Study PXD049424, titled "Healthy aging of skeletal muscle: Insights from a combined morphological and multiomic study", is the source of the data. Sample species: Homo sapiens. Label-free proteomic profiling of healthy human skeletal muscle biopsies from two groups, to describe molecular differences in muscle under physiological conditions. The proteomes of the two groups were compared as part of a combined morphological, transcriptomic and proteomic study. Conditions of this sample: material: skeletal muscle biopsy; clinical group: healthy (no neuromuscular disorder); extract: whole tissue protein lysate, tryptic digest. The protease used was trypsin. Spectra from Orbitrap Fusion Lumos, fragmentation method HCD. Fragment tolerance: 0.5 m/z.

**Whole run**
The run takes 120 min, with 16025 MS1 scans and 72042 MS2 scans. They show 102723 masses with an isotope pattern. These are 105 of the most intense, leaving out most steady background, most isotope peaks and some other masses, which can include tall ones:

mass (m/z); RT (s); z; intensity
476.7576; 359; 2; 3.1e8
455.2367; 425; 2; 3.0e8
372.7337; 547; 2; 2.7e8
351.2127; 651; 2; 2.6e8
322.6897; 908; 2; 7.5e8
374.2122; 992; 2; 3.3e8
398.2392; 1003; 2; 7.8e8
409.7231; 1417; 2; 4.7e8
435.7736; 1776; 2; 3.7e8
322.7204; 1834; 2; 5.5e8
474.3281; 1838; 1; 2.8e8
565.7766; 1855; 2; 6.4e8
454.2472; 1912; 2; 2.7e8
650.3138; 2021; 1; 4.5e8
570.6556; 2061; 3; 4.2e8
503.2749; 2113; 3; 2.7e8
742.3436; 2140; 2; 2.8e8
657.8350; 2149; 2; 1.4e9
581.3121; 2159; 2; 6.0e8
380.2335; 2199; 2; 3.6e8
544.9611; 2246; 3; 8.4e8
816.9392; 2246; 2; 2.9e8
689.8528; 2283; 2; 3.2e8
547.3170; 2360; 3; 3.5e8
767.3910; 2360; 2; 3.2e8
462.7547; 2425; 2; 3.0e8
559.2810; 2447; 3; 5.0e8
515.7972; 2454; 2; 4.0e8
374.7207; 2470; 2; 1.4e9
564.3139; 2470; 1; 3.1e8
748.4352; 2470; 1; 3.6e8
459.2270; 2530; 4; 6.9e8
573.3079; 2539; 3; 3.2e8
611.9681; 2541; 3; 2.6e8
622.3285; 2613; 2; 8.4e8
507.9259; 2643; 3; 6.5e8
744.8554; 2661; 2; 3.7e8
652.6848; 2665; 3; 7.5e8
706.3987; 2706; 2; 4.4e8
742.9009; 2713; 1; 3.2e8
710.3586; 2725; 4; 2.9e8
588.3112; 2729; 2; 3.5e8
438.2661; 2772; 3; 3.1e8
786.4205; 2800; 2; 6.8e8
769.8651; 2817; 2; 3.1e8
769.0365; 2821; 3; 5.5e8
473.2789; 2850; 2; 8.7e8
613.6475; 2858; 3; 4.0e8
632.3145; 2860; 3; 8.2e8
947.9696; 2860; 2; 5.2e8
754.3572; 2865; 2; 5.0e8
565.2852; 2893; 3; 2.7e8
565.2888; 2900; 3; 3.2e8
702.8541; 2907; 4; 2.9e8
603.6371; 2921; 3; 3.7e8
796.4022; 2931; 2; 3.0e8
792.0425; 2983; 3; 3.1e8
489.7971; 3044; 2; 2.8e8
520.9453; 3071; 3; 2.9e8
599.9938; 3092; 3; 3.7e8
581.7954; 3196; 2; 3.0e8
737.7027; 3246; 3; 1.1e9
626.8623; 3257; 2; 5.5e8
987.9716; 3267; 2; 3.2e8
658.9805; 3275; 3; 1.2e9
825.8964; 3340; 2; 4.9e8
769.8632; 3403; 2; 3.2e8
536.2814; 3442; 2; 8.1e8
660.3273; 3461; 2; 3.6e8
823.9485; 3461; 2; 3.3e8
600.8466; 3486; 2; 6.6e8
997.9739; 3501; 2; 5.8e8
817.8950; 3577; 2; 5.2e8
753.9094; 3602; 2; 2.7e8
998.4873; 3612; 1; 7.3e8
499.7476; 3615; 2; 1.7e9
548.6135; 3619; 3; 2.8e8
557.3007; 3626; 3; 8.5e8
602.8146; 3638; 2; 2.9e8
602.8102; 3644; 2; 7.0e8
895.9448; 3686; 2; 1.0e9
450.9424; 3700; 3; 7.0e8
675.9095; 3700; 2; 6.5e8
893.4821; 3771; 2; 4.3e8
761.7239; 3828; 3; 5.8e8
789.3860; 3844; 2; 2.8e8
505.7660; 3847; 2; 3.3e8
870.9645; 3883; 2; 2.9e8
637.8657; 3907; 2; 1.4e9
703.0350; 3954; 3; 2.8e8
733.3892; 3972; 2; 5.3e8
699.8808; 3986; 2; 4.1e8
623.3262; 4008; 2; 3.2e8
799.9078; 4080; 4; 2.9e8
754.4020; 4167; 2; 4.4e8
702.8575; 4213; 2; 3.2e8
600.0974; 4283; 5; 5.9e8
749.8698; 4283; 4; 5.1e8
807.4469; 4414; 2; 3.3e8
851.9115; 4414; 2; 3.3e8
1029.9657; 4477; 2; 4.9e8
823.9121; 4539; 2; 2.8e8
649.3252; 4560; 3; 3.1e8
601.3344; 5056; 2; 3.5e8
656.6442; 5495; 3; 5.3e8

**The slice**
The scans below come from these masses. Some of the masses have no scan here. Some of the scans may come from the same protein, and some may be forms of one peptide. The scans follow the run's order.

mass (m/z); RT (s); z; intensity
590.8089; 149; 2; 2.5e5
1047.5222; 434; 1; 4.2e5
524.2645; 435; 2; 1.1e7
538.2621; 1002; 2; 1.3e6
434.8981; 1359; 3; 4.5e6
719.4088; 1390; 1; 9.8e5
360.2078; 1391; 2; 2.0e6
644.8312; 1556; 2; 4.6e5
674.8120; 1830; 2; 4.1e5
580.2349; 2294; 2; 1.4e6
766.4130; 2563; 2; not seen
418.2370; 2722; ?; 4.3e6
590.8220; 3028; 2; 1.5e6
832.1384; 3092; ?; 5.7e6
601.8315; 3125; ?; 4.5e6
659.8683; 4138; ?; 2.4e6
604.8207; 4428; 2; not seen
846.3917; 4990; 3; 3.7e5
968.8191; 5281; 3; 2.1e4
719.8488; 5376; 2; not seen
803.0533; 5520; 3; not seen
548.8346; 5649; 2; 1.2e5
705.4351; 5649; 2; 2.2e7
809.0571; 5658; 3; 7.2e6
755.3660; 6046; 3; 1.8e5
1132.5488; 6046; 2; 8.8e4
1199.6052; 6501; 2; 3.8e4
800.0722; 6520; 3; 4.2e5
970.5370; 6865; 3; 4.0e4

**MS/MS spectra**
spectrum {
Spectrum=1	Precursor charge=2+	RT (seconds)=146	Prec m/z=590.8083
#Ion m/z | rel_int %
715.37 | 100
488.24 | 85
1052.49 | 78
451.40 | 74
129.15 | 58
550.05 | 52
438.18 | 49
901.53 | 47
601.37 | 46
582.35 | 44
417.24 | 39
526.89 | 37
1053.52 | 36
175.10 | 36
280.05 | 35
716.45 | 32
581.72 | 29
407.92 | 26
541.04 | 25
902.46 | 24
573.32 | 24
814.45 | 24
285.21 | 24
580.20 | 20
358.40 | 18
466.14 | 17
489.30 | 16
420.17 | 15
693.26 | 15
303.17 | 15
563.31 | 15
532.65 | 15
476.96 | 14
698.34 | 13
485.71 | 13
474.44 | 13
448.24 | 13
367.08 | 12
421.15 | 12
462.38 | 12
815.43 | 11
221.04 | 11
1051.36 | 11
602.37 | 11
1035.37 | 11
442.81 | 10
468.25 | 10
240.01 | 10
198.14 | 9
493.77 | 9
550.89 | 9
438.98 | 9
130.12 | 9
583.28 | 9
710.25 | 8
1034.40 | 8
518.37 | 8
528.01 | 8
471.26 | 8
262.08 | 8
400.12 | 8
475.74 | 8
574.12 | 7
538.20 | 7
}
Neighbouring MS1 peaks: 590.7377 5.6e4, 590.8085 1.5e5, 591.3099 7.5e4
Peptide: KC[Trioxidation]SVNLANKR
Probability: 0.90
Fragment ions: 175.10 is y1+, 262.08 is b2-H2O+, 280.05 is b2+, 285.21 is y2-H2O+, 303.17 is y2+, 358.40 is y6++, 367.08 is b3+, 400.12 is y3-NH3+, 407.92 is y7++, 417.24 is y3+, 438.18 is a4+, 448.24 is b4-H2O+, 451.40 is y8++, 466.14 is b4+, 471.26 is y4-NH3+, 488.24 is y4+, 489.30 is y4+ isotope, 526.89 is y9++, 580.20 is b5+, 581.72 is precursor-H2O++, 601.37 is y5+, 602.37 is y5+ isotope, 693.26 is b6+, 698.34 is y6-NH3+, 715.37 is y6+, 716.45 is y6+ isotope, 814.45 is y7+, 815.43 is y7+ isotope, 901.53 is y8+, 902.46 is y8+ isotope, 1052.49 is y9+, 1053.52 is y9+ isotope

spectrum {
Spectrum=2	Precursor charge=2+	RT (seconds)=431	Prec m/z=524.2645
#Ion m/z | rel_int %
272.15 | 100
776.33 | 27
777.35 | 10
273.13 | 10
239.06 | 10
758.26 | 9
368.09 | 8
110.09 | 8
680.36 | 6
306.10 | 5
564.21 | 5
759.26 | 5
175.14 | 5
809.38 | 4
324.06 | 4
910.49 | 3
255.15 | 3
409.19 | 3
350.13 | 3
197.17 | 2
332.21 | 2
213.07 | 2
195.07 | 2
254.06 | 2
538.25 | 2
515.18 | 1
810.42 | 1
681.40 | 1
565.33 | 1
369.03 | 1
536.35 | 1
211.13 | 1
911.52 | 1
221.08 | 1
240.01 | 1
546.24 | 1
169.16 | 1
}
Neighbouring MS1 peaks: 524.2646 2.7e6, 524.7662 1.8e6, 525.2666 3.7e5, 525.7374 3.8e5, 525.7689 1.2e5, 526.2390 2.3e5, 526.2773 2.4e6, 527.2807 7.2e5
Peptide: HTEPVPDPR
Probability: 0.99
Fragment ions: 175.14 is y1+, 211.13 is a2+, 221.08 is b2-H2O+, 239.06 is b2+, 255.15 is y2-NH3+, 272.15 is y2+, 350.13 is b3-H2O+, 368.09 is b3+, 369.03 is b3+ isotope, 546.24 is b5-H2O+, 564.21 is b5+, 680.36 is y6+, 681.40 is y6+ isotope, 758.26 is b7-H2O+, 759.26 is b7-H2O+ isotope, 776.33 is b7+, 777.35 is b7+ isotope, 809.38 is y7+, 810.42 is y7+ isotope, 910.49 is y8+, 911.52 is y8+ isotope

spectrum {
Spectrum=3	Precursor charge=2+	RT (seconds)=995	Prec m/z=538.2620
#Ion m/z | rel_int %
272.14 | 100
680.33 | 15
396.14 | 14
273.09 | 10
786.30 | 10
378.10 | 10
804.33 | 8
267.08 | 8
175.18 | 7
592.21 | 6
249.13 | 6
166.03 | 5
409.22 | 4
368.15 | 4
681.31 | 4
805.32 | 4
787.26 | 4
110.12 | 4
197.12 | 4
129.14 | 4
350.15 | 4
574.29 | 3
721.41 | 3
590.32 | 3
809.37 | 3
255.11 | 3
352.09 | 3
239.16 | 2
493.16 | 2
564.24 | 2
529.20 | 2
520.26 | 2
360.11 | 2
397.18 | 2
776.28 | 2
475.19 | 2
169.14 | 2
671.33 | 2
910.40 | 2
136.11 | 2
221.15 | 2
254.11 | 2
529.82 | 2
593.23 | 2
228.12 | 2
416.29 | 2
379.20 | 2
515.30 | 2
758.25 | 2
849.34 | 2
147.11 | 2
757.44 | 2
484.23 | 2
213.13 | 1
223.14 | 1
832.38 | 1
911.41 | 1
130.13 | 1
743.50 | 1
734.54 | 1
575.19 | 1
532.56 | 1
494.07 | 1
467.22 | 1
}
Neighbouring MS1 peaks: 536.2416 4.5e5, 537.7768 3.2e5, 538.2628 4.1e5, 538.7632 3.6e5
Relative to scan 2, the neutral mass is about 27.99 Da heavier. Recurring here: scan 2's y1+, y2+, y6+ and y7+. Shifted by that mass: scan 2's b2+ to 267.08, b3+ to 396.14, b5+ to 592.21, b7+ to 804.33.
Peptide: [Formyl]-HTEPVPDPR
Probability: 0.90
Fragment ions: 110.12 is immonium H, 166.03 is b1+, 175.18 is y1+, 239.16 is a2+, 249.13 is b2-H2O+, 255.11 is y2-NH3+, 267.08 is b2+, 272.14 is y2+, 368.15 is a3+, 378.10 is b3-H2O+, 379.20 is b3-H2O+ isotope, 396.14 is b3+, 397.18 is b3+ isotope, 475.19 is b4-H2O+, 493.16 is b4+, 529.20 is precursor-H2O++, 564.24 is a5+, 574.29 is b5-H2O+, 575.19 is b5-H2O+ isotope, 592.21 is b5+, 593.23 is b5+ isotope, 680.33 is y6+, 681.31 is y6+ isotope, 786.30 is b7-H2O+, 787.26 is b7-H2O+ isotope, 804.33 is b7+, 805.32 is b7+ isotope, 809.37 is y7+

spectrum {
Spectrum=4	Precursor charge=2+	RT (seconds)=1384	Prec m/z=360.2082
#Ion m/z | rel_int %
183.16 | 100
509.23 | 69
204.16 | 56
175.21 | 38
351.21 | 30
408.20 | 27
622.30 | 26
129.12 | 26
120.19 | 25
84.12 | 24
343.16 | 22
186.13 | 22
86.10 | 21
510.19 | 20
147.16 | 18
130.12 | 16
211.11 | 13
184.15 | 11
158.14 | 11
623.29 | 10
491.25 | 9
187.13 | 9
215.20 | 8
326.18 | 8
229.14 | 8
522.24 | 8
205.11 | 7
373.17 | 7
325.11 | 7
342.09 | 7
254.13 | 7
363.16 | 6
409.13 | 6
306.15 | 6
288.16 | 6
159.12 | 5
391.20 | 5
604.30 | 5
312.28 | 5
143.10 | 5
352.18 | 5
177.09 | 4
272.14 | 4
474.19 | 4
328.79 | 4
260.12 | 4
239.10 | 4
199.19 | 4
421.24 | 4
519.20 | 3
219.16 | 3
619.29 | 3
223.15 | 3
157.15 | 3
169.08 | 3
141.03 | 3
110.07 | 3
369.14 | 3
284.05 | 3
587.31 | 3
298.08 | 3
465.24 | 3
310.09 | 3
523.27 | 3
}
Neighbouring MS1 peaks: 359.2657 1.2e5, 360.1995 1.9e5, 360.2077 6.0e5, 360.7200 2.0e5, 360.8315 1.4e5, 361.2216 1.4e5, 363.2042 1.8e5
Peptide: PITGFGK
Probability: 0.99
Fragment ions: 86.10 is immonium L/I, 120.19 is immonium F, 129.12 is y1-H2O+, 147.16 is y1+, 183.16 is a2+, 186.13 is y2-H2O+, 204.16 is y2+, 211.11 is b2+, 369.14 is b4+, 391.20 is y4-NH3+, 408.20 is y4+, 409.13 is y4+ isotope, 491.25 is y5-H2O+, 509.23 is y5+, 510.19 is y5+ isotope, 604.30 is y6-H2O+, 622.30 is y6+, 623.29 is y6+ isotope

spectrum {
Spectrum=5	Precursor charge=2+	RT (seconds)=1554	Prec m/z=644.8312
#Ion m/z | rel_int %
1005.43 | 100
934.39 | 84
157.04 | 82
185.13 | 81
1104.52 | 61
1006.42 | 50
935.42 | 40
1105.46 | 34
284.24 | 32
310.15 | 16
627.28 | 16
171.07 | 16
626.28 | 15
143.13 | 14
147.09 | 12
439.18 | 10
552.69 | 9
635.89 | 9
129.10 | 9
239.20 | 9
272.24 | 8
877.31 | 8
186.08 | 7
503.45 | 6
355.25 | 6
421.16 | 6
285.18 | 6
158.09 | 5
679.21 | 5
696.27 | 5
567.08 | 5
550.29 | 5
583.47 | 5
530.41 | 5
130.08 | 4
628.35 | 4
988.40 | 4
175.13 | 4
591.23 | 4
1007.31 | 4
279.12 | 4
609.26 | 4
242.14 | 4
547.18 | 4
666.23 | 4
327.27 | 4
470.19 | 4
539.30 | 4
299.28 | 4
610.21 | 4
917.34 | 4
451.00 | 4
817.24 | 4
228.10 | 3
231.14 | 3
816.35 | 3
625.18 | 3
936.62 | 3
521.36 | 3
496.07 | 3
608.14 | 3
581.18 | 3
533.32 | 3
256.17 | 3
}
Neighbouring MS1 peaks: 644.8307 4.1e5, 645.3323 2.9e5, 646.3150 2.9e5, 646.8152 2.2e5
Peptide: AIVAGD[Dehydrated]QNVEYK
Probability: 0.80
Runners-up: AIVAGDQNVE[Dehydrated]YK, probability 0.05
The fragments leave the site open.
Fragment ions (first sequence): 129.10 is y1-H2O+, 147.09 is y1+, 157.04 is a2+, 185.13 is b2+, 256.17 is a3+, 284.24 is b3+, 310.15 is y2+, 327.27 is a4+, 355.25 is b4+, 421.16 is y3-H2O+, 439.18 is y3+, 552.69 is y10++, 635.89 is precursor-H2O++, 877.31 is y7+, 917.34 is y8-NH3+, 934.39 is y8+, 935.42 is y8+ isotope, 988.40 is y9-NH3+, 1005.43 is y9+, 1006.42 is y9+ isotope, 1104.52 is y10+, 1105.46 is y10+ isotope

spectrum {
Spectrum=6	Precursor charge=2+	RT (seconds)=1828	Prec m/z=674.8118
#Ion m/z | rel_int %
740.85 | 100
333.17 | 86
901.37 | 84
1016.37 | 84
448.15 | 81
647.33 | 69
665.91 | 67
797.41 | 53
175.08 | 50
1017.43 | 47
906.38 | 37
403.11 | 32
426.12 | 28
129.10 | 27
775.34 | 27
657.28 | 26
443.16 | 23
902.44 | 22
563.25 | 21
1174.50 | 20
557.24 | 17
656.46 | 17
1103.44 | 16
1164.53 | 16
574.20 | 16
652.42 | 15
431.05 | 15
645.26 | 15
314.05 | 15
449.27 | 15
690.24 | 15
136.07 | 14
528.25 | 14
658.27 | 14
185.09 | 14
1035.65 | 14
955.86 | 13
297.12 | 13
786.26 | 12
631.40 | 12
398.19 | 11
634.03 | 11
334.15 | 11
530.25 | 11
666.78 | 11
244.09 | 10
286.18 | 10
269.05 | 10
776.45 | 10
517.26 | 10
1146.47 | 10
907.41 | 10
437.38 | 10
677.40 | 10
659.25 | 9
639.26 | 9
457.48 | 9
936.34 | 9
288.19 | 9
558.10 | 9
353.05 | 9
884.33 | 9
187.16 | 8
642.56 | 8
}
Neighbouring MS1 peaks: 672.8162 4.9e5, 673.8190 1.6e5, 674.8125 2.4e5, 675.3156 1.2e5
Peptide: [Formyl]-REEMVLDDSAR
Probability: 0.85
Fragment ions: 175.08 is y1+, 185.09 is b1+, 286.18 is a2+, 297.12 is b2-NH3+, 314.05 is b2+, 333.17 is y3+, 426.12 is b3-NH3+, 443.16 is b3+, 448.15 is y4+, 449.27 is y4+ isotope, 557.24 is b4-NH3+, 563.25 is y5+, 574.20 is b4+, 645.26 is a5+, 665.91 is precursor-H2O++, 775.34 is y7+, 776.45 is y7+ isotope, 786.26 is b6+, 884.33 is b7-NH3+, 901.37 is b7+, 902.44 is b7+ isotope, 906.38 is y8+, 907.41 is y8+ isotope, 1016.37 is b8+, 1017.43 is b8+ isotope, 1103.44 is b9+, 1146.47 is y10-H2O+ or a10+, 1164.53 is y10+, 1174.50 is b10+

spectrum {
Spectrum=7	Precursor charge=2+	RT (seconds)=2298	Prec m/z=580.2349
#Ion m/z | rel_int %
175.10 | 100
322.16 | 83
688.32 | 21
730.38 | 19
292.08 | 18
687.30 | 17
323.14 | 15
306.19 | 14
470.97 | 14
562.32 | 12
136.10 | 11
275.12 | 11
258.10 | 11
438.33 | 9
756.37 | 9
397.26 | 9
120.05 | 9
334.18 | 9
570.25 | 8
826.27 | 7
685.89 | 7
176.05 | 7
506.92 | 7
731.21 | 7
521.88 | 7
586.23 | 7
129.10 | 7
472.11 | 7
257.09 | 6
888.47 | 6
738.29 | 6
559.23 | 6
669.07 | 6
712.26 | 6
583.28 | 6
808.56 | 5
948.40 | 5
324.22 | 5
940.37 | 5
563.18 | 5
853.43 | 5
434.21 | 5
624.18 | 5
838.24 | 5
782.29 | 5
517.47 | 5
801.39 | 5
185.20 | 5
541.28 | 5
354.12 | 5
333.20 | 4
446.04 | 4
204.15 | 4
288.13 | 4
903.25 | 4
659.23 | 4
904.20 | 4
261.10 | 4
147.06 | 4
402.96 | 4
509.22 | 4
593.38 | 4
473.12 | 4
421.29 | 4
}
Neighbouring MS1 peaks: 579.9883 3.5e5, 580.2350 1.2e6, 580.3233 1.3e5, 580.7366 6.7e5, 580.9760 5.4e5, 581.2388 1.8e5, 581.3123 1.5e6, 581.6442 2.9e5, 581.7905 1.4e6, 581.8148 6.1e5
Peptide: FWHDTC[Trioxidation]FR
Probability: 0.90
Fragment ions: 175.10 is y1+, 306.19 is a2+, 322.16 is y2+, 334.18 is b2+, 473.12 is y3+, 586.23 is b4+, 659.23 is a5+, 687.30 is b5+, 826.27 is y6+, 838.24 is b6+

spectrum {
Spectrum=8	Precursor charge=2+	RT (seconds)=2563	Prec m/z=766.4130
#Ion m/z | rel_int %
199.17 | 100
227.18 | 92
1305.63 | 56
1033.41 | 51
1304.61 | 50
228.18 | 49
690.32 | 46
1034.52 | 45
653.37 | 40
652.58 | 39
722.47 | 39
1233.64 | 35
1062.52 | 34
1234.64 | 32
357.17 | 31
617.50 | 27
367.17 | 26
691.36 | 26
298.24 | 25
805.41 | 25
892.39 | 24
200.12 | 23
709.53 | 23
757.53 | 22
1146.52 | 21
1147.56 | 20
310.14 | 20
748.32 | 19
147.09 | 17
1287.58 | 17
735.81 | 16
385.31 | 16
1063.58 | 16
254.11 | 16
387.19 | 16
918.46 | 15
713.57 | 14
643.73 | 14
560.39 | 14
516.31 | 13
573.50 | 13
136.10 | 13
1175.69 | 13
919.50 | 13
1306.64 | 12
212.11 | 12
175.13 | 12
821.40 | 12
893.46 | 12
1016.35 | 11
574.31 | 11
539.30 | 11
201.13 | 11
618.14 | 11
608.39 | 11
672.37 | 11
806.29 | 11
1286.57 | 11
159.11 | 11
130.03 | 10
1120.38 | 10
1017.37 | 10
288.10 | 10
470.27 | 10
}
Peptide: K[Formyl]AEIGIAMGSGTAVAK
Probability: 0.90
Fragment ions: 130.03 is y1-NH3+, 147.09 is y1+, 357.17 is b3+, 470.27 is b4+, 608.39 is b13++, 672.37 is y8-H2O+, 690.32 is y8+, 691.36 is y8+ isotope, 757.53 is precursor-H2O++, 821.40 is y9+, 892.39 is y10+, 893.46 is y10+ isotope, 1062.52 is y12+, 1063.58 is y12+ isotope, 1175.69 is y13+, 1287.58 is y14-NH3+, 1304.61 is y14+

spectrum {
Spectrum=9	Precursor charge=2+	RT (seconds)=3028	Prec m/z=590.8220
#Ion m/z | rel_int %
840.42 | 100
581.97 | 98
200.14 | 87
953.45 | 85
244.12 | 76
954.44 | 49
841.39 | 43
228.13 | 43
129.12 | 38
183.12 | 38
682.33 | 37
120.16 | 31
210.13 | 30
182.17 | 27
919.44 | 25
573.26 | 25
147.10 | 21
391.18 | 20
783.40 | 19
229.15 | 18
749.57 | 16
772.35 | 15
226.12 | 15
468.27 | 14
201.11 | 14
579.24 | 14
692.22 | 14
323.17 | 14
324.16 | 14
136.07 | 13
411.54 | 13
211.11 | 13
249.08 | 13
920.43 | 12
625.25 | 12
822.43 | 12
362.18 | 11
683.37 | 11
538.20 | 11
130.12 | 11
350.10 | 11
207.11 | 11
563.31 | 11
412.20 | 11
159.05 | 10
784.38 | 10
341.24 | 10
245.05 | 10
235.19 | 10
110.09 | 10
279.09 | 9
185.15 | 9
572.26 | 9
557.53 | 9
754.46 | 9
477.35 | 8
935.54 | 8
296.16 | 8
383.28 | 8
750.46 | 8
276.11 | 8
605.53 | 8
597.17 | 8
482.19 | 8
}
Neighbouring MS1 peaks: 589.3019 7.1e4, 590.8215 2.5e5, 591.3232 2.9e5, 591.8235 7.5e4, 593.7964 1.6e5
Peptide: QVIGTGSFFPK
Probability: 0.99
Fragment ions: 120.16 is immonium F, 129.12 is y1-H2O+, 147.10 is y1+, 200.14 is a2+, 210.13 is b2-H2O+, 226.12 is y2-H2O+, 228.13 is b2+, 244.12 is y2+, 323.17 is b3-H2O+, 341.24 is b3+, 391.18 is y3+, 477.35 is y9++, 482.19 is b5-NH3+, 538.20 is y4+, 581.97 is precursor-H2O++, 625.25 is y5+ or b7-H2O+, 682.33 is y6+, 683.37 is y6+ isotope, 772.35 is b8-H2O+, 783.40 is y7+, 784.38 is y7+ isotope, 822.43 is y8-H2O+, 840.42 is y8+, 841.39 is y8+ isotope, 919.44 is b9-H2O+, 953.45 is y9+, 954.44 is y9+ isotope

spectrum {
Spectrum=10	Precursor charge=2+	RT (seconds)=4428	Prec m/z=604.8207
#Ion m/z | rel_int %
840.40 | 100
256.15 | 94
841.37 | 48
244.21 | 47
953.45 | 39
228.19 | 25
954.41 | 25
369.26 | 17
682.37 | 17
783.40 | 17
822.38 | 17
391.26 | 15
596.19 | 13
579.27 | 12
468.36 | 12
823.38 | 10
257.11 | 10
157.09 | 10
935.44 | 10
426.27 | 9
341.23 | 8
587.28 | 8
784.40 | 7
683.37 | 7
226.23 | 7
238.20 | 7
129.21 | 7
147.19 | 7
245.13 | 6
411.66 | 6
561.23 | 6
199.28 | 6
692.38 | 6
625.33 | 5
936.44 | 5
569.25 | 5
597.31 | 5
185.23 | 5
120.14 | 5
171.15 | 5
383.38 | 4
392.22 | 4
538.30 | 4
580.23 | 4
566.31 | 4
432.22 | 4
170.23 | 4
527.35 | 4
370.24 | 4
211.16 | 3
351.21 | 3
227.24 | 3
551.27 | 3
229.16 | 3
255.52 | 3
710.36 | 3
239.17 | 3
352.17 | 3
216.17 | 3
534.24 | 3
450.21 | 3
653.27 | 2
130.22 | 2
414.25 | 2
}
Against scan 9, the neutral mass is about 28.00 Da heavier. The peaks in common include scan 9's y1+, y2+, y3+, y4+, y6+, y7+, y8+ and y9+. Shifted by that mass: scan 9's b2+ to 256.15, b3+ to 369.26.
Peptide: [Formyl]-QVIGTGSFFPK
Probability: 0.90
Fragment ions: 120.14 is immonium F, 147.19 is y1+, 157.09 is b1+, 226.23 is y2-H2O+, 228.19 is a2+, 238.20 is b2-H2O+, 244.21 is y2+, 256.15 is b2+, 341.23 is a3+, 351.21 is b3-H2O+, 369.26 is b3+, 370.24 is b3+ isotope, 391.26 is y3+, 426.27 is b4+, 468.36 is y9-H2O++, 527.35 is b5+, 538.30 is y4+, 566.31 is b6-H2O+, 625.33 is y5+, 653.27 is b7-H2O+, 682.37 is y6+, 683.37 is y6+ isotope, 783.40 is y7+, 784.40 is y7+ isotope, 822.38 is y8-H2O+, 840.40 is y8+, 841.37 is y8+ isotope, 935.44 is y9-H2O+, 953.45 is y9+, 954.41 is y9+ isotope

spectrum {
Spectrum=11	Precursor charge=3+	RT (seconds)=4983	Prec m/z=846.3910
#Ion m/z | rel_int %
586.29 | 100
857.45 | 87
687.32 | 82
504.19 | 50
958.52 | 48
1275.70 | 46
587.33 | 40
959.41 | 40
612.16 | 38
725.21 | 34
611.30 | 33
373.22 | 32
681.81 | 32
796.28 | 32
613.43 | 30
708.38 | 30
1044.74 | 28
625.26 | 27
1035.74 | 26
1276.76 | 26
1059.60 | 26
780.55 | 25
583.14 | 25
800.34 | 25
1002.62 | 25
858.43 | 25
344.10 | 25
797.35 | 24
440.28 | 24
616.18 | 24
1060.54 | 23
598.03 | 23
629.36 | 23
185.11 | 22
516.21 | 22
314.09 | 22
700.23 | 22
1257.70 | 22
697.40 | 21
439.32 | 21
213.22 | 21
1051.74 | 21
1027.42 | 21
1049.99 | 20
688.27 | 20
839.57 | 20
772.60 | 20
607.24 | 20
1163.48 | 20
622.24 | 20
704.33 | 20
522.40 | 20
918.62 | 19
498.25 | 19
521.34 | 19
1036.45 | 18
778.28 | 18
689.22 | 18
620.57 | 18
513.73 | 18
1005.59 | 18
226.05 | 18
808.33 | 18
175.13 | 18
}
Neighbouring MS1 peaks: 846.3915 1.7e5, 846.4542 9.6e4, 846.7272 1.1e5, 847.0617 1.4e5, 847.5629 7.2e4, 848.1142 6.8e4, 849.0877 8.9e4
Peptide: TTEEC[Trioxidation]LAYFGVSETTGLTPDQVK
Probability: 0.85
Fragment ions: 175.13 is a2+, 185.11 is b2-H2O+, 314.09 is b3-H2O+, 586.29 is y5+, 587.33 is y5+ isotope, 612.16 is b5+, 629.36 is y12-H2O++, 687.32 is y6+, 688.27 is y6+ isotope, 725.21 is b6+, 778.28 is b7-H2O+, 796.28 is b7+, 800.34 is y7+, 857.45 is y8+, 858.43 is y8+ isotope, 958.52 is y9+, 1059.60 is y10+, 1163.48 is b10+, 1275.70 is y12+, 1276.76 is y12+ isotope

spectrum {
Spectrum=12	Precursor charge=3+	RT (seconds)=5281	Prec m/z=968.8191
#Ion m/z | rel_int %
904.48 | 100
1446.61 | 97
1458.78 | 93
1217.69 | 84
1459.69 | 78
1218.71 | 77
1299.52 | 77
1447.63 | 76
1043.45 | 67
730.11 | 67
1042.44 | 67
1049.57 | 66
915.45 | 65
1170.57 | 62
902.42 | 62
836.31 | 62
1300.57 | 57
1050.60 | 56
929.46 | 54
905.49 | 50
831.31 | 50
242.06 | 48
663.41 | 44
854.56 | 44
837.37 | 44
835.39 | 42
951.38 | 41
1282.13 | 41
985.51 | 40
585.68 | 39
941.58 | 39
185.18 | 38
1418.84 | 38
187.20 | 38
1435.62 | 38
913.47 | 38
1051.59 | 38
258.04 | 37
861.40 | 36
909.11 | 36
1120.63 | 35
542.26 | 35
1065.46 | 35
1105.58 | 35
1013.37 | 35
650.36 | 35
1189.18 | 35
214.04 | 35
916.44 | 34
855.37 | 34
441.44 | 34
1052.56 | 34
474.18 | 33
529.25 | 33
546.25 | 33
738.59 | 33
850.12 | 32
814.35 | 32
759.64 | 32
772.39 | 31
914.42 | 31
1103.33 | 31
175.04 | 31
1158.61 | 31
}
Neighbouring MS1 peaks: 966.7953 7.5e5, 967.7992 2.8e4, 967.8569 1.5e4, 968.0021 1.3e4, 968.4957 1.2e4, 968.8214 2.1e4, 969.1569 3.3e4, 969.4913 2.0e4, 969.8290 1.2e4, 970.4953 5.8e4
Peptide: TLEEGHDFIQEFPGSPAFAALTSIAQK
Probability: 0.90
Fragment ions: 187.20 is a2+, 546.25 is y5+, 650.36 is b11++, 730.11 is y15++, 772.39 is b13++, 902.42 is y9+, 929.46 is b8+, 1042.44 is b9+, 1049.57 is y10+, 1120.63 is y11+, 1170.57 is b10+, 1217.69 is y12+, 1218.71 is y12+ isotope, 1299.52 is b11+, 1300.57 is b11+ isotope, 1446.61 is b12+, 1447.63 is b12+ isotope, 1458.78 is y15+, 1459.69 is y15+ isotope

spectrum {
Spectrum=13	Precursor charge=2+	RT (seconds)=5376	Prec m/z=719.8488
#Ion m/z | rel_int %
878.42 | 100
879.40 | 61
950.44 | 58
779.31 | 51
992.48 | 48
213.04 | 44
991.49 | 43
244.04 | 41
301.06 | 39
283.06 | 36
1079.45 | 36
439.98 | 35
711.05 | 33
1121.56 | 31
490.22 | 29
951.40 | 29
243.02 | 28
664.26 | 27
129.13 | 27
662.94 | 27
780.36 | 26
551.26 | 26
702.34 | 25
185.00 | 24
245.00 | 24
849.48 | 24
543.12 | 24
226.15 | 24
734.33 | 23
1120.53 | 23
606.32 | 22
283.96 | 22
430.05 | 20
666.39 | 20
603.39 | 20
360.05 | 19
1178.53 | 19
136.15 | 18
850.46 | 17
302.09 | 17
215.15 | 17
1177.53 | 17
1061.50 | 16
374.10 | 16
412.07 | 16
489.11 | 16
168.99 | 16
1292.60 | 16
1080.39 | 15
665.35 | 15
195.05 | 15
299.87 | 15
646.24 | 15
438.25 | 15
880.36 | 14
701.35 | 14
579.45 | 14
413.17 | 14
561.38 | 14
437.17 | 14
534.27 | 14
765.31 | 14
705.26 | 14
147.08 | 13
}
Peptide: [Formyl]-SPFETDMLTLTR
Probability: 0.85
Fragment ions: 185.00 is a2+, 195.05 is b2-H2O+, 213.04 is b2+, 360.05 is b3+, 489.11 is b4+, 490.22 is y4+, 603.39 is y5+, 705.26 is b6+, 711.05 is precursor-H2O++, 734.33 is y6+, 849.48 is y7+, 950.44 is y8+, 951.40 is y8+ isotope, 1061.50 is y9-H2O+, 1079.45 is y9+, 1080.39 is y9+ isotope

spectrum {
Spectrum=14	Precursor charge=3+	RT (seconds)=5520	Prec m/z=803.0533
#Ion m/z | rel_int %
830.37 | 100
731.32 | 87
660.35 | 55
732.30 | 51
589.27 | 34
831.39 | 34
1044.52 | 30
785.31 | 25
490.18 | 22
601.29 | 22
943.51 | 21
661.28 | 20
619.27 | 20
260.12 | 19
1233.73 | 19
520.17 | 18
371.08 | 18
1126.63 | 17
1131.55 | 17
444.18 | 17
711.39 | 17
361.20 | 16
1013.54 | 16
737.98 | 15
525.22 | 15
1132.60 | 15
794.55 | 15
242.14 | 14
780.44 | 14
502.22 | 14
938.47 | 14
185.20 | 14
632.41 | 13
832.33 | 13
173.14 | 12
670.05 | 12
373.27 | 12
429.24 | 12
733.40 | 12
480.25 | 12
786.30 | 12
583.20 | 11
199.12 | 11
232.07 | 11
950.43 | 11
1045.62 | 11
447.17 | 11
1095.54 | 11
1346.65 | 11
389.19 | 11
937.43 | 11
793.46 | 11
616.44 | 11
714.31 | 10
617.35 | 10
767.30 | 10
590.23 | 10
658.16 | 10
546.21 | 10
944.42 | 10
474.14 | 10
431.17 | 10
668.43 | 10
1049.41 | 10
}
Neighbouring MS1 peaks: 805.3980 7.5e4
Peptide: TASEMVLAD[Dehydrated]DNFSTIVAAVEEGR
Probability: 0.40
Runners-up: TASEMVLADD[Dehydrated]NFSTIVAAVEEGR, probability 0.40
The fragments leave the site open.
Fragment ions (first sequence): 173.14 is b2+, 232.07 is y2+, 242.14 is b3-H2O+, 260.12 is b3+, 361.20 is y3+, 371.08 is b4-H2O+, 389.19 is b4+, 490.18 is y4+, 502.22 is b5-H2O+, 520.17 is b5+, 589.27 is y5+, 590.23 is y5+ isotope, 601.29 is b6-H2O+, 619.27 is b6+, 660.35 is y6+, 661.28 is y6+ isotope, 714.31 is b7-H2O+ or y7-NH3+, 731.32 is y7+, 780.44 is b15-H2O++, 785.31 is b8-H2O+, 786.30 is b8-H2O+ isotope, 830.37 is y8+, 831.39 is y8+ isotope, 943.51 is y9+, 950.43 is b19-H2O++, 1044.52 is y10+, 1045.62 is y10+ isotope, 1131.55 is y11+, 1132.60 is y11+ isotope

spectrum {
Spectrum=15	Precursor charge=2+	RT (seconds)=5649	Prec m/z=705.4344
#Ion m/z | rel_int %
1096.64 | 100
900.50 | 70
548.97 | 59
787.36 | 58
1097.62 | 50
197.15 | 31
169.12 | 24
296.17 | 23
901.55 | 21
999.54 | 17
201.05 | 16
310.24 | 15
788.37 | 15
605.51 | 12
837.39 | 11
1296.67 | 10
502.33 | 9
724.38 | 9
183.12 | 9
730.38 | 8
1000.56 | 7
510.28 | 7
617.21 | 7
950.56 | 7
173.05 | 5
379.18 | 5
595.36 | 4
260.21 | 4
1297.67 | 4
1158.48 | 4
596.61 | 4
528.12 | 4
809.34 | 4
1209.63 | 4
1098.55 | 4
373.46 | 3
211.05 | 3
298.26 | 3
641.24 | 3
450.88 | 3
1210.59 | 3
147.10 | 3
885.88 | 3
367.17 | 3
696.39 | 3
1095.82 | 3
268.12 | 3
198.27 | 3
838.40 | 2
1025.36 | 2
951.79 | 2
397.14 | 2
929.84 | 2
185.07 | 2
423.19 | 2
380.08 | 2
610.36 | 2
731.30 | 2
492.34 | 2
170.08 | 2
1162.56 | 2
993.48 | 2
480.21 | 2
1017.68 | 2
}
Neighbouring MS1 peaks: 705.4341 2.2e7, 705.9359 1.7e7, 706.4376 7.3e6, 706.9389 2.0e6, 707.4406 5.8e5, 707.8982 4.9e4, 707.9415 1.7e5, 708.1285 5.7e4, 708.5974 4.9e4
Peptide: ISLPVIGLDEILK
Probability: 0.99
Fragment ions: 147.10 is y1+, 173.05 is a2+, 183.12 is b2-H2O+, 201.05 is b2+, 260.21 is y2+, 296.17 is b3-H2O+, 450.88 is y8++, 492.34 is b5-H2O+, 502.33 is y4+, 510.28 is b5+, 548.97 is y10++, 595.36 is a6+, 605.51 is y11++, 617.21 is y5+, 696.39 is precursor-H2O++, 730.38 is y6+, 731.30 is y6+ isotope, 787.36 is y7+, 788.37 is y7+ isotope, 900.50 is y8+, 901.55 is y8+ isotope, 999.54 is y9+, 1000.56 is y9+ isotope, 1096.64 is y10+, 1097.62 is y10+ isotope, 1209.63 is y11+, 1210.59 is y11+ isotope, 1296.67 is y12+, 1297.67 is y12+ isotope

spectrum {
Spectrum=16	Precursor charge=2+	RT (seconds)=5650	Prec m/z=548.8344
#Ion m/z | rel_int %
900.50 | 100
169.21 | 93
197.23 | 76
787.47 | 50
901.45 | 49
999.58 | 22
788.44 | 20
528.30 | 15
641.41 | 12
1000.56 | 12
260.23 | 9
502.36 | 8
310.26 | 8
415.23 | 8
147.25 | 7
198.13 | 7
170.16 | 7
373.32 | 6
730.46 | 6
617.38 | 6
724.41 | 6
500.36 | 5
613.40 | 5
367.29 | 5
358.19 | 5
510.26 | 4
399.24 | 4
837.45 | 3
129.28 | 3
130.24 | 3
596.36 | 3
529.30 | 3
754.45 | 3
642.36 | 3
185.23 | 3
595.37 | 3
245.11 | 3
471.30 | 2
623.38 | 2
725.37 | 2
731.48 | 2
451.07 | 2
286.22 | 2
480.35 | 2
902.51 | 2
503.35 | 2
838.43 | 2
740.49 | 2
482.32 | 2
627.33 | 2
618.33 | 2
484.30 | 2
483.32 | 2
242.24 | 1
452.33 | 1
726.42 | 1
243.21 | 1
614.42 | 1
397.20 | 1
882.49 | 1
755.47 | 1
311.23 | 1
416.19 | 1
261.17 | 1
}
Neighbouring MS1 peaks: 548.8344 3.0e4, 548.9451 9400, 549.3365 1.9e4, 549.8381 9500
Against scan 15, the neutral mass is about 313.20 Da lighter. The two peak together, so the shorter may have broken off the longer in the ion source. Shared peaks include that scan's y1+, y2+, y4+, y5+, y6+, y7+, y8+ and y9+. Shifted by that mass: scan 15's b5+ to 197.23 (b2+ here).
Peptide: PVIGLDEILK
Probability: 0.99
Fragment ions: 147.25 is y1+, 169.21 is a2+, 197.23 is b2+, 260.23 is y2+, 310.26 is b3+, 367.29 is b4+, 373.32 is y3+, 480.35 is b5+, 500.36 is y9++, 502.36 is y4+, 503.35 is y4+ isotope, 595.37 is b6+, 617.38 is y5+, 618.33 is y5+ isotope, 724.41 is b7+, 725.37 is b7+ isotope, 730.46 is y6+, 731.48 is y6+ isotope, 787.47 is y7+, 788.44 is y7+ isotope, 837.45 is b8+, 838.43 is b8+ isotope, 900.50 is y8+, 901.45 is y8+ isotope, 999.58 is y9+, 1000.56 is y9+ isotope

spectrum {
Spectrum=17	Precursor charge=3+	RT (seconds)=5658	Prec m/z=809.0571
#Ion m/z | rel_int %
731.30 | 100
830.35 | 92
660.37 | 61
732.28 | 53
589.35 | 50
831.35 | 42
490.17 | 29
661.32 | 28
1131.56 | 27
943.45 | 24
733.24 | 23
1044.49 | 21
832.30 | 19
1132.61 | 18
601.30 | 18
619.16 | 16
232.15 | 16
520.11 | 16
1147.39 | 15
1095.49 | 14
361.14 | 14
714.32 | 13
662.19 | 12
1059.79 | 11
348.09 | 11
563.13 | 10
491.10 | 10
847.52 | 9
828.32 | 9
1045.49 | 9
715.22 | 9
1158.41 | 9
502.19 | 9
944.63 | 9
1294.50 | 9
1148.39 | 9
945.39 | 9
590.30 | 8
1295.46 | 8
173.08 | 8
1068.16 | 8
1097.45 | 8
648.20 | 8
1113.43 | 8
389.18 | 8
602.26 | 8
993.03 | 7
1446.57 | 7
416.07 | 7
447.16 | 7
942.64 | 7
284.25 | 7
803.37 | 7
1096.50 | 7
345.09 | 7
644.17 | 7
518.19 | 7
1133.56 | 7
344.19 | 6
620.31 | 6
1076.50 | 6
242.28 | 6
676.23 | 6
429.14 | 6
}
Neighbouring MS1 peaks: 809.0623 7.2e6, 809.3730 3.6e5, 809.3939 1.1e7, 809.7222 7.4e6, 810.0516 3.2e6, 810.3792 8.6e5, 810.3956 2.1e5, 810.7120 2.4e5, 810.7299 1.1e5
Peptide: TASEMVLADDNFSTIVAAVEEGR
Probability: 0.99
Fragment ions: 173.08 is b2+, 232.15 is y2+, 344.19 is y3-NH3+, 361.14 is y3+, 389.18 is b4+, 490.17 is y4+, 491.10 is y4+ isotope, 502.19 is b5-H2O+, 520.11 is b5+, 589.35 is y5+, 590.30 is y5+ isotope, 601.30 is b6-H2O+, 602.26 is b6-H2O+ isotope, 619.16 is b6+, 620.31 is b6+ isotope, 648.20 is b12++, 660.37 is y6+, 661.32 is y6+ isotope, 714.32 is b7-H2O+ or y7-NH3+, 731.30 is y7+, 803.37 is b8+, 830.35 is y8+, 831.35 is y8+ isotope, 847.52 is y16++, 943.45 is y9+, 944.63 is y9+ isotope, 1044.49 is y10+, 1045.49 is y10+ isotope, 1097.45 is b21++, 1131.56 is y11+, 1132.61 is y11+ isotope, 1147.39 is b11+, 1148.39 is b11+ isotope, 1294.50 is b12+, 1295.46 is b12+ isotope

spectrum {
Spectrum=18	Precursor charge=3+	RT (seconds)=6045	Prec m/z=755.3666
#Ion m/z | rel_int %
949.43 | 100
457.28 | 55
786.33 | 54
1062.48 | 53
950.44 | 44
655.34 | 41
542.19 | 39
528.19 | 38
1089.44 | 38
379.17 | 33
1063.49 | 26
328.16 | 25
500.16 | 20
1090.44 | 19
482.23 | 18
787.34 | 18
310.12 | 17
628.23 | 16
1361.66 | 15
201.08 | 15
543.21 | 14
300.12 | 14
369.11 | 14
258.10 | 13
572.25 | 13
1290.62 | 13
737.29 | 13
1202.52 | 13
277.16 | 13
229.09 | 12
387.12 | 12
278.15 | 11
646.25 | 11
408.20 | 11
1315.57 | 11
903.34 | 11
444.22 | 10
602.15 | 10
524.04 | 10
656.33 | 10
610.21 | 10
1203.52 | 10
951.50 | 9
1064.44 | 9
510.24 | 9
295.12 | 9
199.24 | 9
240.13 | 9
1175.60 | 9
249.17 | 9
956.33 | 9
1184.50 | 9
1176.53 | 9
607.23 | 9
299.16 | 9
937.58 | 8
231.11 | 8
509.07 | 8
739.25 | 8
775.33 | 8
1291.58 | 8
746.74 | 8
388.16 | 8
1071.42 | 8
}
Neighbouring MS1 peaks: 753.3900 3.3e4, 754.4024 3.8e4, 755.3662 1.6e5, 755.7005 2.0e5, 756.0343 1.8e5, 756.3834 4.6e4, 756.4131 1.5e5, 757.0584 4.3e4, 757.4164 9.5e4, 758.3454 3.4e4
Peptide: ETSSLQEQADILYMLYTMK
Probability: 0.99
Fragment ions: 231.11 is b2+, 278.15 is y2+, 300.12 is b3-H2O+, 328.16 is y5++, 379.17 is y3+, 387.12 is b4-H2O+, 500.16 is b5-H2O+, 542.19 is y4+, 543.21 is y4+ isotope, 628.23 is b6-H2O+, 646.25 is b6+, 655.34 is y5+, 656.33 is y5+ isotope, 775.33 is b7+, 786.33 is y6+, 787.34 is y6+ isotope, 903.34 is b8+, 949.43 is y7+, 950.44 is y7+ isotope, 1062.48 is y8+, 1063.49 is y8+ isotope, 1071.42 is b10-H2O+, 1089.44 is b10+, 1090.44 is b10+ isotope, 1175.60 is y9+, 1184.50 is b11-H2O+, 1202.52 is b11+, 1203.52 is b11+ isotope, 1290.62 is y10+, 1291.58 is y10+ isotope, 1315.57 is b12+, 1361.66 is y11+

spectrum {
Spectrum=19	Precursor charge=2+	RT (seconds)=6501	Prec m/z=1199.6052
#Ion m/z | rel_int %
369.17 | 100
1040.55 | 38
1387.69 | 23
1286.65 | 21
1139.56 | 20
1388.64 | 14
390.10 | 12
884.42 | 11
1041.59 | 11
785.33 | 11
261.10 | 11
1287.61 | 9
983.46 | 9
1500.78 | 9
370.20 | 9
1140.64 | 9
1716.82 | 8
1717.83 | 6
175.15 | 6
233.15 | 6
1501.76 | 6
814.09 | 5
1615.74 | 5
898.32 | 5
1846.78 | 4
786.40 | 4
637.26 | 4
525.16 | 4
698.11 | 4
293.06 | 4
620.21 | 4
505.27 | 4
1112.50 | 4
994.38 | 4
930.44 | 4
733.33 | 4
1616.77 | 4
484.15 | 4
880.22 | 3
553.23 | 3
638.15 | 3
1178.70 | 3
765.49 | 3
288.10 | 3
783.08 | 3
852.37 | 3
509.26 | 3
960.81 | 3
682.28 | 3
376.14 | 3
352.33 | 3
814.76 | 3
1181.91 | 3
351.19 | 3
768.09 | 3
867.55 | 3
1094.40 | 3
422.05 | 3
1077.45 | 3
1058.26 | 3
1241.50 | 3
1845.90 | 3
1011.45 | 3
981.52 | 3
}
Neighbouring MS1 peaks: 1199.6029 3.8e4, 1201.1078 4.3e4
Peptide: FLEYETDLTFVGVVGMLDPPR
Probability: 0.99
Fragment ions: 175.15 is y1+, 233.15 is a2+, 261.10 is b2+, 351.19 is y3-H2O+, 369.17 is y3+, 370.20 is y3+ isotope, 390.10 is b3+, 484.15 is y4+, 525.16 is a4+, 553.23 is b4+, 682.28 is b5+, 785.33 is y7+, 786.40 is y7+ isotope, 880.22 is b7-H2O+, 884.42 is y8+, 898.32 is b7+, 983.46 is y9+, 994.38 is b8-NH3+, 1011.45 is b8+, 1040.55 is y10+, 1041.59 is y10+ isotope, 1094.40 is b9-H2O+, 1112.50 is b9+, 1139.56 is y11+, 1140.64 is y11+ isotope, 1241.50 is b10-H2O+, 1286.65 is y12+, 1287.61 is y12+ isotope, 1387.69 is y13+, 1388.64 is y13+ isotope, 1500.78 is y14+, 1501.76 is y14+ isotope, 1615.74 is y15+, 1616.77 is y15+ isotope, 1716.82 is y16+, 1717.83 is y16+ isotope, 1845.90 is y17+

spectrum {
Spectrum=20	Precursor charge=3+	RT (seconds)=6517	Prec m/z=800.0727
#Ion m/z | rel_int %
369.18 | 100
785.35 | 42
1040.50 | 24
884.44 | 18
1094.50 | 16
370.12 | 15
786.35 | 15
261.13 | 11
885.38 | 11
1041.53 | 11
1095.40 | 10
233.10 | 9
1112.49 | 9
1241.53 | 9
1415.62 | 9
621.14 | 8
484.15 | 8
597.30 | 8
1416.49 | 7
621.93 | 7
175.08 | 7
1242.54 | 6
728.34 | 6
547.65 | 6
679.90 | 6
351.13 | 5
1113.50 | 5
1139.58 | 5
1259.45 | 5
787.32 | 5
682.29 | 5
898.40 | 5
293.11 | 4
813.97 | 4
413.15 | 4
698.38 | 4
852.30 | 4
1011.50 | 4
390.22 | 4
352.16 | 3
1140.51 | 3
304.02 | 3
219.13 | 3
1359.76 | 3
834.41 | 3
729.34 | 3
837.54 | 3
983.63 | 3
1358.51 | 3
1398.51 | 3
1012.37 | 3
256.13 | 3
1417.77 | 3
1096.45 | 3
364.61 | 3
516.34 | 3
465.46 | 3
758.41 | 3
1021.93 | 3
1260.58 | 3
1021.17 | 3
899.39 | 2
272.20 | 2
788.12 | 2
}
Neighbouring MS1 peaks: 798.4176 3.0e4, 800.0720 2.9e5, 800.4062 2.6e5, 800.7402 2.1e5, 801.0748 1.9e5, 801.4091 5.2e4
Same neutral mass as scan 19, in a different charge state and at about the same time. Recurring here: that scan's y1+, y3+, y4+, y7+, y8+, y9+, y10+ and y11+.
Peptide: FLEYETDLTFVGVVGMLDPPR
Probability: 0.99
Fragment ions: 175.08 is y1+, 233.10 is a2+, 261.13 is b2+, 272.20 is y2+, 351.13 is y3-H2O+, 364.61 is y6++, 369.18 is y3+, 370.12 is y3+ isotope, 390.22 is b3+, 484.15 is y4+, 597.30 is y5+, 679.90 is b11++, 682.29 is b5+, 728.34 is y6+, 729.34 is y6+ isotope, 785.35 is y7+, 786.35 is y7+ isotope, 884.44 is y8+, 885.38 is y8+ isotope, 898.40 is b7+, 899.39 is b7+ isotope, 983.63 is y9+, 1011.50 is b8+, 1012.37 is b8+ isotope, 1040.50 is y10+, 1041.53 is y10+ isotope, 1094.50 is b9-H2O+, 1095.40 is b9-H2O+ isotope, 1112.49 is b9+, 1113.50 is b9+ isotope, 1139.58 is y11+, 1140.51 is y11+ isotope, 1241.53 is b10-H2O+, 1242.54 is b10-H2O+ isotope, 1259.45 is b10+, 1260.58 is b10+ isotope, 1358.51 is b11+, 1415.62 is b12+, 1416.49 is b12+ isotope

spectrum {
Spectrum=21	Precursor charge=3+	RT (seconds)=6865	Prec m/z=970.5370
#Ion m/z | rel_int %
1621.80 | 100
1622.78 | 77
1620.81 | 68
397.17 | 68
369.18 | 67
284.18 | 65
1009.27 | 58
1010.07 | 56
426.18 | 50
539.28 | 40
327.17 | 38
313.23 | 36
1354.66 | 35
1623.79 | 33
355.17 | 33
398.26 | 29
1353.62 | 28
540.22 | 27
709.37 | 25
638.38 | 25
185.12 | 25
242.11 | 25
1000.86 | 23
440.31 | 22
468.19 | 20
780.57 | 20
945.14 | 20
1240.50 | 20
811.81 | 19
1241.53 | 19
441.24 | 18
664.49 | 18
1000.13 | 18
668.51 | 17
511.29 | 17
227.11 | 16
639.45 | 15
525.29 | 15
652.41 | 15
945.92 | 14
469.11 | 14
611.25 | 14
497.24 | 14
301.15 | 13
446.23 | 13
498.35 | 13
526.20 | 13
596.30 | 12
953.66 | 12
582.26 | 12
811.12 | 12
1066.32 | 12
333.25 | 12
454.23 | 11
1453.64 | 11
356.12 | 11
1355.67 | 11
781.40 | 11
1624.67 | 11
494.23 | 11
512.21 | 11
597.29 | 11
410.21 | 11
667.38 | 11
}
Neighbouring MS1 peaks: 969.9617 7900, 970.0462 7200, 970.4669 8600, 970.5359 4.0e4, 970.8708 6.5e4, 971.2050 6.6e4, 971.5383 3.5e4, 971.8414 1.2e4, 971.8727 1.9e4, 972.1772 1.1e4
Peptide: IAVALAVAAIPEGLPAVITTC[Glutathione]LALGTR
Probability: 0.80
Fragment ions: 185.12 is b2+, 284.18 is b3+, 327.17 is a4+, 333.25 is y3+, 355.17 is b4+, 356.12 is b4+ isotope, 440.31 is a5+, 446.23 is y4+, 468.19 is b5+, 511.29 is a6+, 539.28 is b6+, 638.38 is b7+, 709.37 is b8+, 780.57 is b9+, 781.40 is b9+ isotope, 811.12 is y13++, 1000.13 is y17-H2O++, 1009.27 is y17++, 1240.50 is y9+, 1241.53 is y9+ isotope, 1353.62 is y10+, 1620.81 is y13+

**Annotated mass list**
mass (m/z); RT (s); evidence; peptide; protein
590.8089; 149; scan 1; KC[Trioxidation]SVNLANKR; FHL1 (or a close relative)
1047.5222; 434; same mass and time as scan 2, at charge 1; HTEPVPDPR; ATP2A1
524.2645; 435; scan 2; HTEPVPDPR; ATP2A1
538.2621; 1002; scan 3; [Formyl]-HTEPVPDPR; ATP2A1
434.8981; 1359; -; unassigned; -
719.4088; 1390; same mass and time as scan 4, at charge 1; PITGFGK; FHL1 (or a close relative)
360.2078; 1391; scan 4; PITGFGK; FHL1 (or a close relative)
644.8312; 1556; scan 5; AIVAGD[Dehydrated]QNVEYK (site uncertain); FHL1 (or a close relative)
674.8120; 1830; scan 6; [Formyl]-REEMVLDDSAR; ATP2A1
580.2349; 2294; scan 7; FWHDTC[Trioxidation]FR; FHL1 (or a close relative)
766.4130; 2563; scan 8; K[Formyl]AEIGIAMGSGTAVAK; ATP2A1 (or a close relative)
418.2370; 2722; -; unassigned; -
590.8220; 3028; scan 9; QVIGTGSFFPK; FHL1 (or a close relative)
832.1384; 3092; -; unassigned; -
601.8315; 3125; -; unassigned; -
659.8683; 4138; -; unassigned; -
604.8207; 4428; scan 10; [Formyl]-QVIGTGSFFPK; FHL1 (or a close relative)
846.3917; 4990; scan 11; TTEEC[Trioxidation]LAYFGVSETTGLTPDQVK; ATP2A1
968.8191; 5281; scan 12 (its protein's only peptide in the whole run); TLEEGHDFIQEFPGSPAFAALTSIAQK; NUBP2 (rests on one peptide)
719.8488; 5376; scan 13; [Formyl]-SPFETDMLTLTR; FBP2
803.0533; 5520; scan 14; TASEMVLAD[Dehydrated]DNFSTIVAAVEEGR (only a guess); ATP2A1 (or a close relative), if the peptide is right
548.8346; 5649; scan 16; PVIGLDEILK; ATP2A1
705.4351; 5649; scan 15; ISLPVIGLDEILK; ATP2A1
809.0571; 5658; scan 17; TASEMVLADDNFSTIVAAVEEGR; ATP2A1 (or a close relative)
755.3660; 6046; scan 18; ETSSLQEQADILYMLYTMK; PHKA1
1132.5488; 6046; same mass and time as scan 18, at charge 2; ETSSLQEQADILYMLYTMK; PHKA1
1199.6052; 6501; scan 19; FLEYETDLTFVGVVGMLDPPR; ATP2A1
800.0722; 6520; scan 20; FLEYETDLTFVGVVGMLDPPR; ATP2A1
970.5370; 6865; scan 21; IAVALAVAAIPEGLPAVITTC[Glutathione]LALGTR (uncertain); ATP2A1 (or a close relative), if the peptide is right

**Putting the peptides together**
- Scans 1, 4, 5, 7, 9 and 10: 5 peptides of Isoform 1 of Four and a half LIM domains protein 1 (FHL1, Q13642-1). These scans cover residues 60-67, 107-118, 134-144, 227-233 and 254-263 of its 280 residues. Each could also come from a close relative.
- Scans 2, 3, 6, 8, 11, 15, 16, 17, 19 and 20: 8 peptides of Sarcoplasmic/endoplasmic reticulum calcium ATPase 1 (ATP2A1, O14983). These scans cover residues 8-30, 190-198, 573-604, 713-751 and 973-985 of its 1001 residues. 2 of the peptides could also come from a close relative. Scans 14 and 21 may belong here too.